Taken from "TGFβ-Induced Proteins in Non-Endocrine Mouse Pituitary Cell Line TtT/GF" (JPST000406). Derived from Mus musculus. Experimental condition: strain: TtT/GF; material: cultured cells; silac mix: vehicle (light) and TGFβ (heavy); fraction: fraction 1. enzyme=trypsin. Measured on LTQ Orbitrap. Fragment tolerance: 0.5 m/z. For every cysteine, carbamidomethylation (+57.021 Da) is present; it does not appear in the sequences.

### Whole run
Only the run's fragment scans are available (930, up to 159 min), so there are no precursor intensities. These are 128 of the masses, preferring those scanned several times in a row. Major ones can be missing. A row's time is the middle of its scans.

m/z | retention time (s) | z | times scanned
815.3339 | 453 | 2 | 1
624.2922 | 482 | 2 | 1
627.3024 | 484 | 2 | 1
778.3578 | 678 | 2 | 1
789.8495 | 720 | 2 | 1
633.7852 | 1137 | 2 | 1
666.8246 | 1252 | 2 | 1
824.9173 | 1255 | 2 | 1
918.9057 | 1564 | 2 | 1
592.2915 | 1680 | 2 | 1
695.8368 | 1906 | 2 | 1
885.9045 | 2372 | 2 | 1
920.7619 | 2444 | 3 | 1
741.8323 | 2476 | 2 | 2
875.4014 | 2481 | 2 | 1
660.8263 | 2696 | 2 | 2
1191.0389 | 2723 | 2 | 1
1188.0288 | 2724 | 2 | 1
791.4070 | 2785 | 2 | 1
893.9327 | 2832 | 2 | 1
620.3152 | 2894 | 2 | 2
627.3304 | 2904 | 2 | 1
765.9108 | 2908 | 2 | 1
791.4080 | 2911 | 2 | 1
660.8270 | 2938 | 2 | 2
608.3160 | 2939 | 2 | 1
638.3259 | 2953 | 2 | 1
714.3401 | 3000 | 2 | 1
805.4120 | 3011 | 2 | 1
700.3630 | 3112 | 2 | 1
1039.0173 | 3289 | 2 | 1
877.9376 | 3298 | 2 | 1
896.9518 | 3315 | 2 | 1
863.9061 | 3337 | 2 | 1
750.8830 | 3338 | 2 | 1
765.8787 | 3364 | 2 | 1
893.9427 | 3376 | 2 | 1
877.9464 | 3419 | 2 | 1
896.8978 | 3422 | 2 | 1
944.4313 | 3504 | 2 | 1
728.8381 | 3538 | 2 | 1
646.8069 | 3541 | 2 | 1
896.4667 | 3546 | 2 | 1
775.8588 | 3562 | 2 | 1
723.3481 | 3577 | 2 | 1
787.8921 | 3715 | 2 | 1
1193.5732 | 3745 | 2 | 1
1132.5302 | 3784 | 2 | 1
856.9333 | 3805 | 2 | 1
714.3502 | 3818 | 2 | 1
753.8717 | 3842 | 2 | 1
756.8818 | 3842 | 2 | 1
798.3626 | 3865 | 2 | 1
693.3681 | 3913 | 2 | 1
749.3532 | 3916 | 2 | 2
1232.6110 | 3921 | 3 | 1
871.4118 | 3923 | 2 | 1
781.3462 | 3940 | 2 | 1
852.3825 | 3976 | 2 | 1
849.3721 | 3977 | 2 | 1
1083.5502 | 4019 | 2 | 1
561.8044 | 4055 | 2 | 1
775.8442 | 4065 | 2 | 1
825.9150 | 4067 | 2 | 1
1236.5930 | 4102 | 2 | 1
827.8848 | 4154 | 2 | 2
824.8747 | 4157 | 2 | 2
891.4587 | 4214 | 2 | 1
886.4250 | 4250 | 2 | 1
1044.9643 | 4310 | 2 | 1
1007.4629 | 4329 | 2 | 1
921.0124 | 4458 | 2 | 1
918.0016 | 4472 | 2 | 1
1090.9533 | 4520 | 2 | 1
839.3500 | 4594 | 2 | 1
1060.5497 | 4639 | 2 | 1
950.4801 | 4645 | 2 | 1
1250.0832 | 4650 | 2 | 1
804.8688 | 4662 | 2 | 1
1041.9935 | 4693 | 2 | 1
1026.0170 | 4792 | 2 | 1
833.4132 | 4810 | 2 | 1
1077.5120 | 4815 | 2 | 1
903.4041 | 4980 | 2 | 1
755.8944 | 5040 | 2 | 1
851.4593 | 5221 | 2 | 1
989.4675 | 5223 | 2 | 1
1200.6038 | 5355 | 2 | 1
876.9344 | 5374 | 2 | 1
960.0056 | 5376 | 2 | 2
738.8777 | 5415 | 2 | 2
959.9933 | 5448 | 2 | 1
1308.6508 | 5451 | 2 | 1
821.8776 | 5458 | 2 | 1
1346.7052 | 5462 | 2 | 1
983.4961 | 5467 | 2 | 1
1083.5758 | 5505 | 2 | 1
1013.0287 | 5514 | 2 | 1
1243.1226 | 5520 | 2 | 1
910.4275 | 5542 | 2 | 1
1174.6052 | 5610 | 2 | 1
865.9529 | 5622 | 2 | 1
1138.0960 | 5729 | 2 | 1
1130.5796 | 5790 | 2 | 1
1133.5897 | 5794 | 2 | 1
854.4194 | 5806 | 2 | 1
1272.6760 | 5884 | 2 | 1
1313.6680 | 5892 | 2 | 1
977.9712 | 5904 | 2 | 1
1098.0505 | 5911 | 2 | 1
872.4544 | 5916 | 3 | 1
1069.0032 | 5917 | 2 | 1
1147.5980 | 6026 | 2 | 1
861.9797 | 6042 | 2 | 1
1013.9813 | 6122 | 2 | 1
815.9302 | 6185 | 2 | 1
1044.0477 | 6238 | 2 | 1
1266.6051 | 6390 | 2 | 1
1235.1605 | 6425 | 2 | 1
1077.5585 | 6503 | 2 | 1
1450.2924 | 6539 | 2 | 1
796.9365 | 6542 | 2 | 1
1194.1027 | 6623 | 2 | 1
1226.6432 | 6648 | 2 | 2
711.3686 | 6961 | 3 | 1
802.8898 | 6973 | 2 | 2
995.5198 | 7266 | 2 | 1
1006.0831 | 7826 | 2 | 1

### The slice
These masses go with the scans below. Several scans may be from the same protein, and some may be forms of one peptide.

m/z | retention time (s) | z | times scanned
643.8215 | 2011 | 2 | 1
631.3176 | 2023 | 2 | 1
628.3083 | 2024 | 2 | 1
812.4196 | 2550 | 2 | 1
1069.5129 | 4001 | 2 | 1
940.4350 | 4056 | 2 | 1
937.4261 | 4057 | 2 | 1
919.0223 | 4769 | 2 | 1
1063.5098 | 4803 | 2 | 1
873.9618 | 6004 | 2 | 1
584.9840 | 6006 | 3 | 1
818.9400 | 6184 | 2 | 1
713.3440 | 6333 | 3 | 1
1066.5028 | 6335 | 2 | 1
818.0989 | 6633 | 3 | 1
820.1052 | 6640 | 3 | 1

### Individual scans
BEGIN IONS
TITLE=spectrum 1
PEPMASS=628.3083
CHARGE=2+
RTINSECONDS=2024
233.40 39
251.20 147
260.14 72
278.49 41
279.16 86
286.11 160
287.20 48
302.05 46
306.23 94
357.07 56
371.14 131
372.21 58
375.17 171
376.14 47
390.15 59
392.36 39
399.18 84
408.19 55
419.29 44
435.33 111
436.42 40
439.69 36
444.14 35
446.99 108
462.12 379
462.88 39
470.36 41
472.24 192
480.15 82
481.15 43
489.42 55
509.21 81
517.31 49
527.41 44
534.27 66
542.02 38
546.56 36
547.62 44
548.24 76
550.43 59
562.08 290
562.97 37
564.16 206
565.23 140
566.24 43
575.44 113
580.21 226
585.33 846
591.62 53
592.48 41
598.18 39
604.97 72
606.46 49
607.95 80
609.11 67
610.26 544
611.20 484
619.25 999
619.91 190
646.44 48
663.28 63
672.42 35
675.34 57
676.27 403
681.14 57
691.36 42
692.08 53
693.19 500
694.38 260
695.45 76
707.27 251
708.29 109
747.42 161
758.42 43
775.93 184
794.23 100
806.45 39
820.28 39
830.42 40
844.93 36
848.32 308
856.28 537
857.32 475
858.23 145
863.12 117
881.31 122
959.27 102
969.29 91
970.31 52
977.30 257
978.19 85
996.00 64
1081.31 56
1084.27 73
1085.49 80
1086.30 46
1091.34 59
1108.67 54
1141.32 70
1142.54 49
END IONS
Assigned peaks: y2 = 260.14; y3 = 375.17; y4 = 462.12; y5 = 575.44; y6 = 676.27; y7 = 747.42; y8 = 848.32; y9 = 977.30; b3 = 408.19; b4 = 509.21; b5 = 580.21; b6 = 681.14; b7 = 794.23; b8 = 881.31; y3-H2O = 357.07; y4-H2O = 444.14; y8-H2O = 830.42; b3-H2O = 390.15; b5-H2O = 562.08; b6-H2O = 663.28; b10-H2O = 1091.34; b2 or y5-H2O++ = 279.16; prec-H2O++ = 619.25; y3 iso1 = 376.14; b5-H2O iso1 = 562.97; y9 iso1 = 978.19
Putative peptide: DYETATLSDIK (confident, 99%)
From: Alpha-actinin-4 (Actn4, P57780)

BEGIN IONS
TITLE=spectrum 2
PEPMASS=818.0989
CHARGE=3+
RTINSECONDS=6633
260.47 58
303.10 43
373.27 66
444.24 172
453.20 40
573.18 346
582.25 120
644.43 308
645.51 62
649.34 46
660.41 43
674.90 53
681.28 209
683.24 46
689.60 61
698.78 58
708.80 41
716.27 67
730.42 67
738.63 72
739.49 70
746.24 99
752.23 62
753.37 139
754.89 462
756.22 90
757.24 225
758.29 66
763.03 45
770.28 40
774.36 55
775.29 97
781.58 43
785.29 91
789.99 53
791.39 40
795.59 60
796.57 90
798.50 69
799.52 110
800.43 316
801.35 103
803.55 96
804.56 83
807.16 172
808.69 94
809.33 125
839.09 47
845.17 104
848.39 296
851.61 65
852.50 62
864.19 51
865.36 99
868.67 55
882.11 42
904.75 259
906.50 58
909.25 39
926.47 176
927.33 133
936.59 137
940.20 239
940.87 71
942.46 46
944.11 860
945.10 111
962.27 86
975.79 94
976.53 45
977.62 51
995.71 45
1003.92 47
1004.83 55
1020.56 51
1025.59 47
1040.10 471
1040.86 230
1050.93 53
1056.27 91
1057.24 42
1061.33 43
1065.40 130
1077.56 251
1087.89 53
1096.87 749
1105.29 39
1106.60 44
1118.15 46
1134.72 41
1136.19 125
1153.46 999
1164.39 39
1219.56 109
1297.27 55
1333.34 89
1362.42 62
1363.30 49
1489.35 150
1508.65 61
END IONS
Assigned peaks: y4 = 444.24; y5 = 573.18; y6 = 644.43; y7 = 757.24; y10 = 1056.27; y16 = 1508.65; y16++ = 754.89; y20++ = 962.27; y22++ = 1077.56; b8 = 845.17; b9 = 944.11; b14 = 1297.27; b14++ = 649.34; b15++ = 698.78; b18++ = 848.39; b19++ = 904.75; b20++ = 940.20; b21++ = 1004.83; b22++ = 1040.10; b23++ = 1096.87; b24++ = 1153.46; y6 iso1 = 645.51; y7 iso1 = 758.29; b9 iso1 = 945.10; y10 iso1 = 1057.24
Putative peptide: NAIDDGCVVPGAGAVEVALAEALIK (confident, 99%)
From: T-complex protein 1 subunit zeta (Cct6a, P80317)

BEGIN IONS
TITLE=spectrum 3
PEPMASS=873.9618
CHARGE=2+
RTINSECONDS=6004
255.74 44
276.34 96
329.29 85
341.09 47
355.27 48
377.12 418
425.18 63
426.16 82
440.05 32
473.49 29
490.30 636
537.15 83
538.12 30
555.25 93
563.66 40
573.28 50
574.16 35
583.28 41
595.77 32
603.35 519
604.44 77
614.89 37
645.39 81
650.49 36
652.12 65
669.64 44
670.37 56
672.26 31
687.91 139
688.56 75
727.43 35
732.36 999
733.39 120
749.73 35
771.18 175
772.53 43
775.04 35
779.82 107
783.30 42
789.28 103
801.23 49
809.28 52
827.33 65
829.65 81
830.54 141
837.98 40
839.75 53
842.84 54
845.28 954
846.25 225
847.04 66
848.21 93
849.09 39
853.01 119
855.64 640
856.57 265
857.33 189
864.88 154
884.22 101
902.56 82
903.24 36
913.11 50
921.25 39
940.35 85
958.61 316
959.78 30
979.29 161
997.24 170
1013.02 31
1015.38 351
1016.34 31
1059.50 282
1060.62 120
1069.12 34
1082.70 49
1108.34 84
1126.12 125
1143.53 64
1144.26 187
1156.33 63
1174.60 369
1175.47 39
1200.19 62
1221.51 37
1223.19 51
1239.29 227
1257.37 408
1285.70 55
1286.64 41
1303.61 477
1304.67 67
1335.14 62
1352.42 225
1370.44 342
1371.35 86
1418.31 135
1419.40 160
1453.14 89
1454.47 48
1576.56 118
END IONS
Assigned peaks: y3 = 377.12; y4 = 490.30; y5 = 603.35; y6 = 732.36; y7 = 845.28; y8 = 958.61; y9 = 1059.50; y10 = 1174.60; y11 = 1303.61; y14 = 1576.56; b4 = 329.29; b6 = 573.28; b8 = 789.28; b9 = 902.56; b10 = 1015.38; b11 = 1144.26; b12 = 1257.37; b13 = 1370.44; y7-H2O = 827.33; y11-H2O = 1285.70; y14-H2O++ = 779.82; b5-H2O = 426.16; b6-H2O = 555.25; b7-H2O = 670.37; b8-H2O = 771.18; b9-H2O = 884.22; b10-H2O = 997.24; prec-H2O++ = 864.88; y5 iso1 = 604.44; y6 iso1 = 733.39; y7 iso1 = 846.25; y8 iso1 = 959.78; b10 iso1 = 1016.34; y9 iso1 = 1060.62; y10 iso1 = 1175.47; y11 iso1 = 1304.67; b13 iso1 = 1371.35
Putative peptide: GLGTDEDTLIEILTTR (confident, 99%)
From: Annexin A1 (Anxa1, P10107)

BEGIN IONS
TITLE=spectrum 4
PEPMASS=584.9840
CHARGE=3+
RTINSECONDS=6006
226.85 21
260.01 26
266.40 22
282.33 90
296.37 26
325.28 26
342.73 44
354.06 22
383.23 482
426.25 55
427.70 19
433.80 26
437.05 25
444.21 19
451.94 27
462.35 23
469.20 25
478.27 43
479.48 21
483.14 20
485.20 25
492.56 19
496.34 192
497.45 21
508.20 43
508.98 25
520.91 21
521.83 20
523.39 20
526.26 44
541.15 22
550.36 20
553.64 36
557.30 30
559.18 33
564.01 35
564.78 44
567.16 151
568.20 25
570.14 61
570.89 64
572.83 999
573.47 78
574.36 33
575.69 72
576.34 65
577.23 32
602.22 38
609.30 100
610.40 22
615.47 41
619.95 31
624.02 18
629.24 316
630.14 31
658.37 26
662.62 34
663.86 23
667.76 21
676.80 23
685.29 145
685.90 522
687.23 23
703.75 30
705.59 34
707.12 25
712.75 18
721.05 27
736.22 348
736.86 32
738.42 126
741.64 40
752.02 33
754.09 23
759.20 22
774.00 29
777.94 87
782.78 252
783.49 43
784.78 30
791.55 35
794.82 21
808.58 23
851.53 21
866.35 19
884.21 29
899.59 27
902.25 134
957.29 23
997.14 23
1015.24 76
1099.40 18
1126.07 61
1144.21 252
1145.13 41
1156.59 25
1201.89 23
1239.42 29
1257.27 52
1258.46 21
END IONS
Compared with scan 3, the neutral mass is about 6.02 Da heavier. Shared peaks include that scan's b9 and b11. Shifted by that mass: scan 3's y3 to 383.23, y4 to 496.34, y5 to 609.30, y6 to 738.42, y7 to 851.53.
Assigned peaks: y2 = 282.33; y3 = 383.23; y4 = 496.34; y5 = 609.30; y6 = 738.42; y7 = 851.53; b5 = 444.21; b9 = 902.25; b11 = 1144.21; b11++ = 572.83; b12++ = 629.24; b13++ = 685.90; b14++ = 736.22; y14-H2O++ = 782.78; b15-H2O++ = 777.94; y4 iso1 = 497.45; y5 iso1 = 610.40; b11 iso1 = 1145.13
Putative peptide: GLGTDEDTLIEILTTR[+6.0201] (confident, 99%)
From: Annexin A1 (Anxa1, P10107)

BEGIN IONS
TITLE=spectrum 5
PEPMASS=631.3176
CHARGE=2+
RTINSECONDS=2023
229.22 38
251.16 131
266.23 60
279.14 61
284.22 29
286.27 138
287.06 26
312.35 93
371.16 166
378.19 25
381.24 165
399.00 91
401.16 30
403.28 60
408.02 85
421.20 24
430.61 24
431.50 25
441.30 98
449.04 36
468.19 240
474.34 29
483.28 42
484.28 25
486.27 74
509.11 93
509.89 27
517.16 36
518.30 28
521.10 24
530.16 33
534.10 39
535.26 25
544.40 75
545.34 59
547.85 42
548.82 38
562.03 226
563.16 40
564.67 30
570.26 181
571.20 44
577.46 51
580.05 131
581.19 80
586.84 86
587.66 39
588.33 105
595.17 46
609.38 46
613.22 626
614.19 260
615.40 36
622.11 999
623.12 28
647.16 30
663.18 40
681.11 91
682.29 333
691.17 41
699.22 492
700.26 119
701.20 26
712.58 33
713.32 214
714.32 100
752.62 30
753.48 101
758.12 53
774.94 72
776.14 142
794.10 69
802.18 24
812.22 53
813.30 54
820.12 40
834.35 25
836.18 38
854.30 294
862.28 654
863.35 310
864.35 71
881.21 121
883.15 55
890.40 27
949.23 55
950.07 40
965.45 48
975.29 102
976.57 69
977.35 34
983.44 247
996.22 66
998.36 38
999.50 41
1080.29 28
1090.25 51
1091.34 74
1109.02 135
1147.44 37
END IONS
Relative to scan 1, the neutral mass is about 6.02 Da heavier. Recurring here: scan 1's b3, b4, b5, b6, b7 and b8. Shifted by that mass: that scan's y2 to 266.23, y3 to 381.24, y4 to 468.19, y6 to 682.29, y7 to 753.48.
Assigned peaks: y2 = 266.23; y3 = 381.24; y4 = 468.19; y6 = 682.29; y7 = 753.48; y8 = 854.30; y9 = 983.44; b2 = 279.14; b3 = 408.02; b4 = 509.11; b5 = 580.05; b6 = 681.11; b7 = 794.10; b8 = 881.21; b9 = 996.22; y9-H2O = 965.45; b5-H2O = 562.03; b6-H2O = 663.18; b7-H2O = 776.14; b10-H2O = 1091.34; a2 = 251.16; prec-H2O++ = 622.11
Putative peptide: DYETATLSDIK[+6.0201] (confident, 99%)
From: Alpha-actinin-4 (Actn4, P57780)

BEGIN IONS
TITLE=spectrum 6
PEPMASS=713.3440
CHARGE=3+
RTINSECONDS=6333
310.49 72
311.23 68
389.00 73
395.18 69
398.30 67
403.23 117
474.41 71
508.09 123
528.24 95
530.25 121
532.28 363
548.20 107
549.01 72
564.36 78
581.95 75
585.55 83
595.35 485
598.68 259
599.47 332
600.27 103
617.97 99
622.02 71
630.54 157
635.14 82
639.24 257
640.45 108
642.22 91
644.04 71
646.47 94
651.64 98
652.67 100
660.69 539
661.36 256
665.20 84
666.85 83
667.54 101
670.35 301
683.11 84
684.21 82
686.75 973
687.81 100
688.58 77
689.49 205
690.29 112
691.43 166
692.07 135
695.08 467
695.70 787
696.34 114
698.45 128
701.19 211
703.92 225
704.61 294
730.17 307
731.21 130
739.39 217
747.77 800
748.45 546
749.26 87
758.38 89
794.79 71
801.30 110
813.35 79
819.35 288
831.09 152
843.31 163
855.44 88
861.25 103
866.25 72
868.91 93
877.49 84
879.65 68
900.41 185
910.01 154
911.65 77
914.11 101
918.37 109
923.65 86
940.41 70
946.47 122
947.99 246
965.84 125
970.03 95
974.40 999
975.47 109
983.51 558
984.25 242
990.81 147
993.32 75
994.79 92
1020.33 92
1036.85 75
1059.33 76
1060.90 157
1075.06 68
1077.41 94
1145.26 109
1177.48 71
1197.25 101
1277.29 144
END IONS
Assigned peaks: y3 = 403.23; y4 = 532.28; y5 = 661.36; y9 = 1077.41; y11++ = 660.69; y16++ = 910.01; y17++ = 983.51; b5 = 564.36; b6 = 635.14; b8 = 819.35; b12++ = 639.24; b14++ = 739.39; y12++ or b13++ = 695.70; y6 or b7 = 748.45
Putative peptide: TAFDEAIAELDTLSEESYK[+6.0201] (confident, 99%)
From: 14-3-3 protein zeta/delta (Ywhaz, P63101)

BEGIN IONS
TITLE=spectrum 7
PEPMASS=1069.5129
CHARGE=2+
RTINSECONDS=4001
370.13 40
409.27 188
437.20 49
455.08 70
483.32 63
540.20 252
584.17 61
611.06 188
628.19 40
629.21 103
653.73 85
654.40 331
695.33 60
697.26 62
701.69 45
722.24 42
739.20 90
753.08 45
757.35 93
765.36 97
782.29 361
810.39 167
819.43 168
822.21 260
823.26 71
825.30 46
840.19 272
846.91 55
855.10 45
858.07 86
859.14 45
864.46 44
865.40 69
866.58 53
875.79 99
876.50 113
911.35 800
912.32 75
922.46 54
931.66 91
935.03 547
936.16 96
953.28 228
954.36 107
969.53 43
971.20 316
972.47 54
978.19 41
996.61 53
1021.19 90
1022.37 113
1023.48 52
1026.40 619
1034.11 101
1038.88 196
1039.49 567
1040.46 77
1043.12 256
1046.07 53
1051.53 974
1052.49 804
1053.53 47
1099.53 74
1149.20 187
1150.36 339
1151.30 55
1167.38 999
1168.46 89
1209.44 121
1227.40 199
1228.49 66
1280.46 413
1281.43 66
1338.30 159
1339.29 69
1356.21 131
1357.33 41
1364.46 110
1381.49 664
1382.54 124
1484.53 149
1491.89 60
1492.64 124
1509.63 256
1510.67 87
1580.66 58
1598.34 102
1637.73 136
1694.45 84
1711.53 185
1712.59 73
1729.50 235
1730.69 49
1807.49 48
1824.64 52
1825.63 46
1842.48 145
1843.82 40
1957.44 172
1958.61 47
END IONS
Assigned peaks: y3 = 409.27; y4 = 540.20; y5 = 654.40; y6 = 782.29; y7 = 911.35; y8 = 1039.49; y9 = 1167.38; y9++ = 584.17; y10 = 1280.46; y11 = 1381.49; y12 = 1509.63; y13 = 1637.73; y13++ = 819.43; y14++ = 875.79; b5 = 629.21; b6 = 757.35; b7 = 858.07; b8 = 971.20; b9 = 1099.53; b10 = 1227.40; b12 = 1484.53; b14 = 1729.50; y6-NH3 = 765.36; y8-NH3 = 1022.37; y11-NH3 = 1364.46; y12-NH3 = 1492.64; y13-H2O++ = 810.39; b3-H2O = 370.13; b5-H2O = 611.06; b6-H2O = 739.20; b7-H2O = 840.19; b8-H2O = 953.28; b10-H2O = 1209.44; b13-H2O = 1580.66; b14-H2O = 1711.53; b15-H2O = 1824.64; b7 iso1 = 859.14; y7 iso1 = 912.32; y8-NH3 iso1 = 1023.48; y8 iso1 = 1040.46; y9 iso1 = 1168.46; b10 iso1 = 1228.49; y10 iso1 = 1281.43; y11 iso1 = 1382.54; y12 iso1 = 1510.67; b14 iso1 = 1730.69
Putative peptide: EEELQQTLQQEQNMLDR[+6.0201] (confident, 99%)
From: Plectin (Plec, Q9QXS1)

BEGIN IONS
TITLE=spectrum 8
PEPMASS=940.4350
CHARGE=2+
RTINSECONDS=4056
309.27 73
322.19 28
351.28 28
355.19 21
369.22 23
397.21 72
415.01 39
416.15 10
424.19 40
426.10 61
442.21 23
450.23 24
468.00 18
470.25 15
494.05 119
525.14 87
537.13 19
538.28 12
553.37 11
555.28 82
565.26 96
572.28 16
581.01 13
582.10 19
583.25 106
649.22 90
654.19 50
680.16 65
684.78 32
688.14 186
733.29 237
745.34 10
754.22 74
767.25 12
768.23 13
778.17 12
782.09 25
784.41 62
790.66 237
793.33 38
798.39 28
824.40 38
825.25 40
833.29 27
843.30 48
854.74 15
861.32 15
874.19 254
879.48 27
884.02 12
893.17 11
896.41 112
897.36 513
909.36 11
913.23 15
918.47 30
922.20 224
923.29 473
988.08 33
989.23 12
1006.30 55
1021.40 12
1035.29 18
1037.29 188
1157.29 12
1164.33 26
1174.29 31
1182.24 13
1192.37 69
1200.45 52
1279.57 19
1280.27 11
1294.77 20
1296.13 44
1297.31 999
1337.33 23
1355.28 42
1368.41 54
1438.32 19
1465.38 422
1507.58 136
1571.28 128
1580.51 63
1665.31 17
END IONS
Assigned peaks: y3 = 424.19; y4 = 525.14; y5 = 688.14; y6 = 874.19; y7 = 1037.29; y8 = 1200.45; y9 = 1297.31; y9++ = 649.22; y10 = 1368.41; y10++ = 684.78; y11 = 1465.38; y11++ = 733.29; y12 = 1580.51; y12++ = 790.66; b4 = 415.01; b6 = 583.25; b7 = 680.16; b8 = 843.30; b9 = 1006.30; b10 = 1192.37; b11 = 1355.28; b5-H2O = 494.05; b8-H2O = 825.25; b10-H2O = 1174.29; b11-H2O = 1337.33; a10 = 1164.33; b4 iso1 = 416.15
Putative peptide: EGIDPAPYYWYTDQR[+6.0201] (confident, 99%)
From: Asparagine--tRNA ligase, cytoplasmic (Nars1, Q8BP47)

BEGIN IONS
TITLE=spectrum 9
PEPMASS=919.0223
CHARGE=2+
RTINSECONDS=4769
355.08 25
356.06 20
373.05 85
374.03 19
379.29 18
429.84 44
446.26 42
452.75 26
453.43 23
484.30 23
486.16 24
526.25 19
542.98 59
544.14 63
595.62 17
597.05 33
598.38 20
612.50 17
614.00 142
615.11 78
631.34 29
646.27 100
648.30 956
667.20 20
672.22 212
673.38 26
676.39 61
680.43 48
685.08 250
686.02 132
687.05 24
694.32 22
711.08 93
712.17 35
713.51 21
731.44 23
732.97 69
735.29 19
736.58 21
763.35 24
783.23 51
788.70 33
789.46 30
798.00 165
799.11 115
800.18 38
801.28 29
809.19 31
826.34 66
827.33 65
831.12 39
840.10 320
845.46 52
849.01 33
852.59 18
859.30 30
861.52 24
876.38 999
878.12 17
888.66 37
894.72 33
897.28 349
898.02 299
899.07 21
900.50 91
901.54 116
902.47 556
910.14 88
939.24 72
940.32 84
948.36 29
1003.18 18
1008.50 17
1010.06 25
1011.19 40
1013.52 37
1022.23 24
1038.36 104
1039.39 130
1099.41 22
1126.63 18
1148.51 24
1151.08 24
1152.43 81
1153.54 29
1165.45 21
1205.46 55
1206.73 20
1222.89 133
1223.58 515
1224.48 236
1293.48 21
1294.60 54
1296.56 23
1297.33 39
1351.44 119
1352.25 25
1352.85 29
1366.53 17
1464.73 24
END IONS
Assigned peaks: none made
Putative peptide: not identified

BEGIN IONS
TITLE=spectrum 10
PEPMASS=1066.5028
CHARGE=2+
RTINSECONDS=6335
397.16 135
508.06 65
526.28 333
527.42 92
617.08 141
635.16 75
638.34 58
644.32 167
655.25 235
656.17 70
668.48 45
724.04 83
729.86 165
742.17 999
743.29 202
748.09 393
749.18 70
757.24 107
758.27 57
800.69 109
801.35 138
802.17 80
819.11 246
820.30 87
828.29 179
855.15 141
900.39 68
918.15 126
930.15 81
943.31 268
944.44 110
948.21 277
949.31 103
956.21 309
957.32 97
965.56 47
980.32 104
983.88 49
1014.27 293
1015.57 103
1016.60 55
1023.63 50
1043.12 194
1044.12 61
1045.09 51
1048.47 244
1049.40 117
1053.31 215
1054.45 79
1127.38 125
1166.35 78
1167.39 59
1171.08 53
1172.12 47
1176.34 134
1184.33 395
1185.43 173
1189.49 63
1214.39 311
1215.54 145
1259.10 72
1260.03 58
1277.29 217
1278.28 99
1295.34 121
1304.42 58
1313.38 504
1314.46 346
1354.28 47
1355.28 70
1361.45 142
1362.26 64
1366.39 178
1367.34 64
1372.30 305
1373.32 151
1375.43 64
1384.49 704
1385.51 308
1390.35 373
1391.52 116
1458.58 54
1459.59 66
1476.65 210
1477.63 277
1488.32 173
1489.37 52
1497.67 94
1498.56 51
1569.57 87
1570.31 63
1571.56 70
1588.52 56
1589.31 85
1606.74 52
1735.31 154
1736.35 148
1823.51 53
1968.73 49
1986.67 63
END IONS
Compared with scan 6, the neutral mass is about 6.02 Da lighter. Recurring here: scan 6's b6 and b8. Moved by the same mass, divided by the ion's charge: that scan's y3 to 397.16, y4 to 526.28, y5 to 655.25, y17++ to 980.32.
Assigned peaks: y3 = 397.16; y4 = 526.28; y5 = 655.25; y6 = 742.17; y7 = 855.15; y8 = 956.21; y10 = 1184.33; y11 = 1313.38; y12 = 1384.49; y13 = 1497.67; y17++ = 980.32; b6 = 635.16; b7 = 748.09; b8 = 819.11; b9 = 948.21; b11 = 1176.34; b12 = 1277.29; b13 = 1390.35; b14 = 1477.63; b15 = 1606.74; y4-H2O = 508.06; y6-H2O = 724.04; y9-H2O = 1053.31; y10-H2O = 1166.35; y11-H2O = 1295.34; y12-H2O = 1366.39; b6-H2O = 617.08; b8-H2O = 801.35; b9-H2O = 930.15; b13-H2O = 1372.30; b14-H2O = 1459.59; b15-H2O = 1588.52; y4 iso1 = 527.42; y5 iso1 = 656.17; y6 iso1 = 743.29; b8-H2O iso1 = 802.17; b8 iso1 = 820.30; b9 iso1 = 949.31; y8 iso1 = 957.32; y9-H2O iso1 = 1054.45; y10 iso1 = 1185.43; b12 iso1 = 1278.28; y11 iso1 = 1314.46; b13-H2O iso1 = 1373.32; y12 iso1 = 1385.51; b13 iso1 = 1391.52; y13 iso1 = 1498.56
Putative peptide: TAFDEAIAELDTLSEESYK (confident, 99%)
From: 14-3-3 protein zeta/delta (Ywhaz, P63101)

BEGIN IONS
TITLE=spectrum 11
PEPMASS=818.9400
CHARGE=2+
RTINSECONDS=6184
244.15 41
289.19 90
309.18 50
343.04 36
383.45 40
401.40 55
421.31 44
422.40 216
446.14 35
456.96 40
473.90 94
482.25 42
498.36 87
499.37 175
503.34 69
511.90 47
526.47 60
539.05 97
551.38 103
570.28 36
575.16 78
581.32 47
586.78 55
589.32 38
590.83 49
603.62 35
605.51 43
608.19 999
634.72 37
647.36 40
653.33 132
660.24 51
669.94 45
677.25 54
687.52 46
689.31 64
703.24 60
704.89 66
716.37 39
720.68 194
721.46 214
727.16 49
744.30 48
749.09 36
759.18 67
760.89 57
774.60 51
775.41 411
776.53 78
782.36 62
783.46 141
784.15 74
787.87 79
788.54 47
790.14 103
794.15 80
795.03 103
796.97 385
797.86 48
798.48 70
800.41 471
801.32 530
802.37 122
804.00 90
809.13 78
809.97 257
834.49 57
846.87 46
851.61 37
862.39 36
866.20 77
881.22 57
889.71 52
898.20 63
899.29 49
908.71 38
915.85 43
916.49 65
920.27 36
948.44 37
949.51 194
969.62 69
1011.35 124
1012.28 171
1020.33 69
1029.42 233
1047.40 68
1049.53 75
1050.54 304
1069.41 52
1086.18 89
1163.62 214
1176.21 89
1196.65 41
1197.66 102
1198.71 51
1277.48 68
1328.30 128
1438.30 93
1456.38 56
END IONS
Assigned peaks: y2 = 309.18; y3 = 422.40; y4 = 551.38; y5 = 608.19; y6 = 721.46; y7 = 834.49; y8 = 949.51; y9 = 1050.54; y10 = 1163.62; b4 = 473.90; b8 = 916.49; b9 = 1029.42; b5-NH3 = 570.28; b9-H2O = 1011.35; b10-NH3 = 1069.41; b11-H2O = 1197.66; a4 = 446.14; a6 = 660.24; prec-H2O++ = 809.97; b11-H2O iso1 = 1198.71
Putative peptide: IDMNLTDLLGELQR[+6.0201] (confident, 99%)
From: Protein transport protein Sec23A (Sec23a, Q01405) (or a close relative)

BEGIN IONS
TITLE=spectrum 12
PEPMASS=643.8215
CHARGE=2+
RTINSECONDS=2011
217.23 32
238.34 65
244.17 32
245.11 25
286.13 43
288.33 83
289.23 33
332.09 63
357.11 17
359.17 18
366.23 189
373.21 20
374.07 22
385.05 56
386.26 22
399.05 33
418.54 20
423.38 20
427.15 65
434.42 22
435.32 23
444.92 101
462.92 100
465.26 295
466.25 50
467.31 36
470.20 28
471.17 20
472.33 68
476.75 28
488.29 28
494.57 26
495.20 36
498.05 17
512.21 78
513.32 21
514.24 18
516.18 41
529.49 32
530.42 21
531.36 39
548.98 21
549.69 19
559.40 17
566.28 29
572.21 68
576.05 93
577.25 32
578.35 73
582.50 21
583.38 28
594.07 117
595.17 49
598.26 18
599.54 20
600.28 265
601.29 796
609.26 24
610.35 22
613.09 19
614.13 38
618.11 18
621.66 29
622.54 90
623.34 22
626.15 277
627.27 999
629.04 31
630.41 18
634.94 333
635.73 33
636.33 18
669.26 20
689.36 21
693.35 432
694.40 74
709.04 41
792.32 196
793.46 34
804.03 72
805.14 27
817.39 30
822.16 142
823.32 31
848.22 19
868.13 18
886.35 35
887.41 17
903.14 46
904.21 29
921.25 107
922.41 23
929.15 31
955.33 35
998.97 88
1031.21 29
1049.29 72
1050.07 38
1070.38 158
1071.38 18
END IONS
Assigned peaks: y3 = 366.23; y4 = 465.26; y6 = 693.35; y7 = 792.32; y8 = 955.33; y9 = 1070.38; y10++ = 600.28; b3 = 332.09; b5 = 594.07; b6 = 709.04; b7 = 822.16; b8 = 921.25; b9 = 1049.29; b5-H2O = 576.05; prec-H2O++ = 634.94; y4 iso1 = 466.25; b5-H2O iso1 = 577.25; b5 iso1 = 595.17; y6 iso1 = 694.40; y7 iso1 = 793.46; b7 iso1 = 823.32; b8 iso1 = 922.41; y9 iso1 = 1071.38
Putative peptide: SEDYVDIVQGR[+6.0201] (confident, 99%)
From: Procollagen-lysine,2-oxoglutarate 5-dioxygenase 1 (Plod1, Q9R0E2)

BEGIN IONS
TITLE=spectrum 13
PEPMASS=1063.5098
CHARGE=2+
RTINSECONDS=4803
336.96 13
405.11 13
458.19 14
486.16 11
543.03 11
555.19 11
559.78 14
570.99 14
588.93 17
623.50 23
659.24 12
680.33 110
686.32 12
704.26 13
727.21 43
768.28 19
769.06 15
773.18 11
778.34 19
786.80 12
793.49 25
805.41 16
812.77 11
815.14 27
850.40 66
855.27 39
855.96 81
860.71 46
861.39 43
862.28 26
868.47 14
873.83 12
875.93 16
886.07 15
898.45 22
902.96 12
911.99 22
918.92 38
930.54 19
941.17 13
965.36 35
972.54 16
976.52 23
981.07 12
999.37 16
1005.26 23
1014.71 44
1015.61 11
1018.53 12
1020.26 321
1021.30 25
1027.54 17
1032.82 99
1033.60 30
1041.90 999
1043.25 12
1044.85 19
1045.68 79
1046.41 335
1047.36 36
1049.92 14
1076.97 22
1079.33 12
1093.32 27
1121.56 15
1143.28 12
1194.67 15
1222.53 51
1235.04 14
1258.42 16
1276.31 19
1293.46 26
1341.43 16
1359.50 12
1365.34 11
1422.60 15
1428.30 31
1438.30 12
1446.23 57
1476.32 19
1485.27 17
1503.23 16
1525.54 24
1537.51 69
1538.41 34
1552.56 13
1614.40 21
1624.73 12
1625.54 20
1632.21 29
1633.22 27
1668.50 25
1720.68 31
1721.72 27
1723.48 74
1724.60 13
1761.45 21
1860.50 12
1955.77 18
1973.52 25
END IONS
Assigned peaks: y6 = 680.33; y7 = 793.49; y8 = 850.40; y9 = 965.36; y10 = 1093.32; y11 = 1222.53; y12 = 1293.46; y14 = 1537.51; y15 = 1723.48; y16++ = 911.99; b16 = 1761.45; b7-H2O = 815.14; b13-H2O = 1428.30; b15-H2O = 1614.40; a9 = 1005.26; y14 iso1 = 1538.41; y15 iso1 = 1724.60
Putative peptide: MATVWDEAEQDGIGEEVLK[+6.0201] (confident, 99%)
From: 26S proteasome regulatory subunit 6A (Psmc3, O88685)

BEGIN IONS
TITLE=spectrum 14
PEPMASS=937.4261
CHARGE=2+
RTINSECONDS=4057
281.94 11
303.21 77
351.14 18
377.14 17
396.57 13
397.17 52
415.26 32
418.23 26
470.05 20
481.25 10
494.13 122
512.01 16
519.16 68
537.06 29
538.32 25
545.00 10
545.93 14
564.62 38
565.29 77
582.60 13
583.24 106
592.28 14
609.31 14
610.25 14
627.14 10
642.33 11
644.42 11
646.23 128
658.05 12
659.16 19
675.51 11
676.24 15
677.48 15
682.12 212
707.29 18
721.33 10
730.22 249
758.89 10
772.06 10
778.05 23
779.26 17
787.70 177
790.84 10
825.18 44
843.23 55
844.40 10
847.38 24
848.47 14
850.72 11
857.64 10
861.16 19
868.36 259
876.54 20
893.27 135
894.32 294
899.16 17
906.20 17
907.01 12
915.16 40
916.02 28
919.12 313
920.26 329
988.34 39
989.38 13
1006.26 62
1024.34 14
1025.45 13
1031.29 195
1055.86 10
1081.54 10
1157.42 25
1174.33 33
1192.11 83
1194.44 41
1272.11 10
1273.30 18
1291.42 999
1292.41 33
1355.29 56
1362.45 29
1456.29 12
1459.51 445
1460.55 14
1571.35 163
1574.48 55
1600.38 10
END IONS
Against scan 8, the neutral mass is about 6.02 Da lighter. Recurring here: that scan's b4, b6, b8, b9, b10 and b11. Moved by the same mass: scan 8's y3 to 418.23, y4 to 519.16, y5 to 682.12, y6 to 868.36, y7 to 1031.29.
Assigned peaks: y2 = 303.21; y3 = 418.23; y4 = 519.16; y5 = 682.12; y6 = 868.36; y7 = 1031.29; y8 = 1194.44; y9 = 1291.42; y9++ = 646.23; y10 = 1362.45; y11 = 1459.51; y11++ = 730.22; y12 = 1574.48; y12++ = 787.70; b4 = 415.26; b6 = 583.24; b8 = 843.23; b9 = 1006.26; b10 = 1192.11; b11 = 1355.29; b13 = 1571.35; b4-H2O = 397.17; b5-H2O = 494.13; b6-H2O = 565.29; b8-H2O = 825.18; b9-H2O = 988.34; b10-H2O = 1174.33; b8 iso1 = 844.40; b9-H2O iso1 = 989.38; y9 iso1 = 1292.41; y11 iso1 = 1460.55
Putative peptide: EGIDPAPYYWYTDQR (confident, 99%)
From: Asparagine--tRNA ligase, cytoplasmic (Nars1, Q8BP47)

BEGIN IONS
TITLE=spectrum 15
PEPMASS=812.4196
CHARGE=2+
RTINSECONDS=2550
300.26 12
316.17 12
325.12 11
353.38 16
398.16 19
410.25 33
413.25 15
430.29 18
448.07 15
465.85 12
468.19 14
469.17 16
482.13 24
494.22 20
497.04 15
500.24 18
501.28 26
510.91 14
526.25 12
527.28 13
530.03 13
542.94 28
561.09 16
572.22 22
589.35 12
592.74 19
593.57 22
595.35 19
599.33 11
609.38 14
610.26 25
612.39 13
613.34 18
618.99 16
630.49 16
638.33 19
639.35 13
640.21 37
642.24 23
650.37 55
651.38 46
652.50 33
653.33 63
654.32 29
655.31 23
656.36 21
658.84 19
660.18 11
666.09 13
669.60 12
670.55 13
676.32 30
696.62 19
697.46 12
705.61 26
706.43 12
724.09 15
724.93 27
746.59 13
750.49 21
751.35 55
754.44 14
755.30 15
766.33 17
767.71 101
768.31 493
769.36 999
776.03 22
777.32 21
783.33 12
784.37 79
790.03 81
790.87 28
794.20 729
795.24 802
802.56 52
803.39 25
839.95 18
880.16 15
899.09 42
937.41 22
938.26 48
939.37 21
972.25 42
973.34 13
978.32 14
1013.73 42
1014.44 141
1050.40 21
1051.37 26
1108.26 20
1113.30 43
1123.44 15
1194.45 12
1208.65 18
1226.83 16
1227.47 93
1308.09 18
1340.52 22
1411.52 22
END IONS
Assigned peaks: y4 = 501.28; y5 = 572.22; y7 = 784.37; y9 = 1014.44; y10 = 1113.30; y11 = 1227.47; y12 = 1340.52; y13 = 1411.52; b6 = 610.26; b9 = 937.41
Putative peptide: VIAINVDDPDAANYK[+6.0201] (fairly confident, 90%)
From: Inorganic pyrophosphatase (Ppa1, Q9D819)

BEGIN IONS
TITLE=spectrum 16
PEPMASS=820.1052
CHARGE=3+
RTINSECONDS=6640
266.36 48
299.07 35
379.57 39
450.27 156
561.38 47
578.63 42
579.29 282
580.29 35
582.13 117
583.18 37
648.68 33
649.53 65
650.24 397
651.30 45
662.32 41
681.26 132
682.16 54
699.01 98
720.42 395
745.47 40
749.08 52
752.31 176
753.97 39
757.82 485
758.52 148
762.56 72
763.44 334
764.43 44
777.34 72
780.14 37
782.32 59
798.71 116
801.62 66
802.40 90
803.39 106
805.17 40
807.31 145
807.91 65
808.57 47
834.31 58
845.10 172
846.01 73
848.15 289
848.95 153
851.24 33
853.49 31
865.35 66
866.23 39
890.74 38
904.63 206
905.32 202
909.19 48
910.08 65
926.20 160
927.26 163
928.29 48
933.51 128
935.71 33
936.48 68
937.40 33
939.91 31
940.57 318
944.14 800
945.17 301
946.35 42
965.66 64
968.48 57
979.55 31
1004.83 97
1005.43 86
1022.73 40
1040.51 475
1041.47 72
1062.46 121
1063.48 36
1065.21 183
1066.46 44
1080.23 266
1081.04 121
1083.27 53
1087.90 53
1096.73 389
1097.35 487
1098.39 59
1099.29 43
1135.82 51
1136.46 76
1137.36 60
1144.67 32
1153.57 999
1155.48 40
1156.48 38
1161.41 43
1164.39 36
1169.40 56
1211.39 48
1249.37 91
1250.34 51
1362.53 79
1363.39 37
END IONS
Compared with scan 2, the neutral mass is about 6.02 Da heavier. The peaks in common include that scan's b8, b9, b15++, b20++, b21++, b22++, b23++ and b24++. Shifted by that mass, divided by the ion's charge: that scan's y4 to 450.27, y5 to 579.29, y6 to 650.24, y10 to 1062.46, y16++ to 757.82.
Assigned peaks: y4 = 450.27; y5 = 579.29; y6 = 650.24; y8 = 834.31; y9 = 933.51; y10 = 1062.46; y14++ = 681.26; y16++ = 757.82; y17++ = 807.31; y20++ = 965.66; b3 = 299.07; b8 = 845.10; b9 = 944.14; b12 = 1169.40; b15++ = 699.01; b19++ = 905.32; b20++ = 940.57; b21++ = 1004.83; b22++ = 1040.51; b23++ = 1097.35; b24++ = 1153.57; b9-H2O = 926.20; b9-NH3 = 927.26; y7 or b16++ = 763.44; y17-H2O++ or y17-NH3++ = 798.71; b18++ or y18-H2O++ = 848.15; b11-H2O or y22++ = 1080.23; y5 iso1 = 580.29; y6 iso1 = 651.30; b8 iso1 = 846.01; b9-NH3 iso1 = 928.29; b9 iso1 = 945.17; y10 iso1 = 1063.48
Putative peptide: NAIDDGCVVPGAGAVEVALAEALIK[+6.0201] (confident, 99%)
From: T-complex protein 1 subunit zeta (Cct6a, P80317)

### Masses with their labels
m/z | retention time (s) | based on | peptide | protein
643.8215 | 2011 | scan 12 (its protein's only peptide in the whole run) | SEDYVDIVQGR[+6.0201] | Plod1 (rests on one peptide)
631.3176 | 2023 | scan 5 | DYETATLSDIK[+6.0201] | Actn4
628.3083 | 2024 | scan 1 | DYETATLSDIK | Actn4
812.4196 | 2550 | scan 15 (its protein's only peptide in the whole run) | VIAINVDDPDAANYK[+6.0201] | Ppa1 (rests on one peptide)
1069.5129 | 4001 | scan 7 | EEELQQTLQQEQNMLDR[+6.0201] | Plec
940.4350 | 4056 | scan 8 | EGIDPAPYYWYTDQR[+6.0201] | Nars1
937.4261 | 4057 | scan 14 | EGIDPAPYYWYTDQR | Nars1
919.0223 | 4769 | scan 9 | unknown | -
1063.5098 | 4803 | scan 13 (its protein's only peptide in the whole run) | MATVWDEAEQDGIGEEVLK[+6.0201] | Psmc3 (rests on one peptide)
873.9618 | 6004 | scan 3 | GLGTDEDTLIEILTTR | Anxa1
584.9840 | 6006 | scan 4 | GLGTDEDTLIEILTTR[+6.0201] | Anxa1
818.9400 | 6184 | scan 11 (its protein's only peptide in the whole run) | IDMNLTDLLGELQR[+6.0201] | Sec23a (or a close relative) (rests on one peptide)
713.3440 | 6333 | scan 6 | TAFDEAIAELDTLSEESYK[+6.0201] | Ywhaz
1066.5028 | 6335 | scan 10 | TAFDEAIAELDTLSEESYK | Ywhaz
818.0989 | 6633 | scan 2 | NAIDDGCVVPGAGAVEVALAEALIK | Cct6a
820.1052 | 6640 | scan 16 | NAIDDGCVVPGAGAVEVALAEALIK[+6.0201] | Cct6a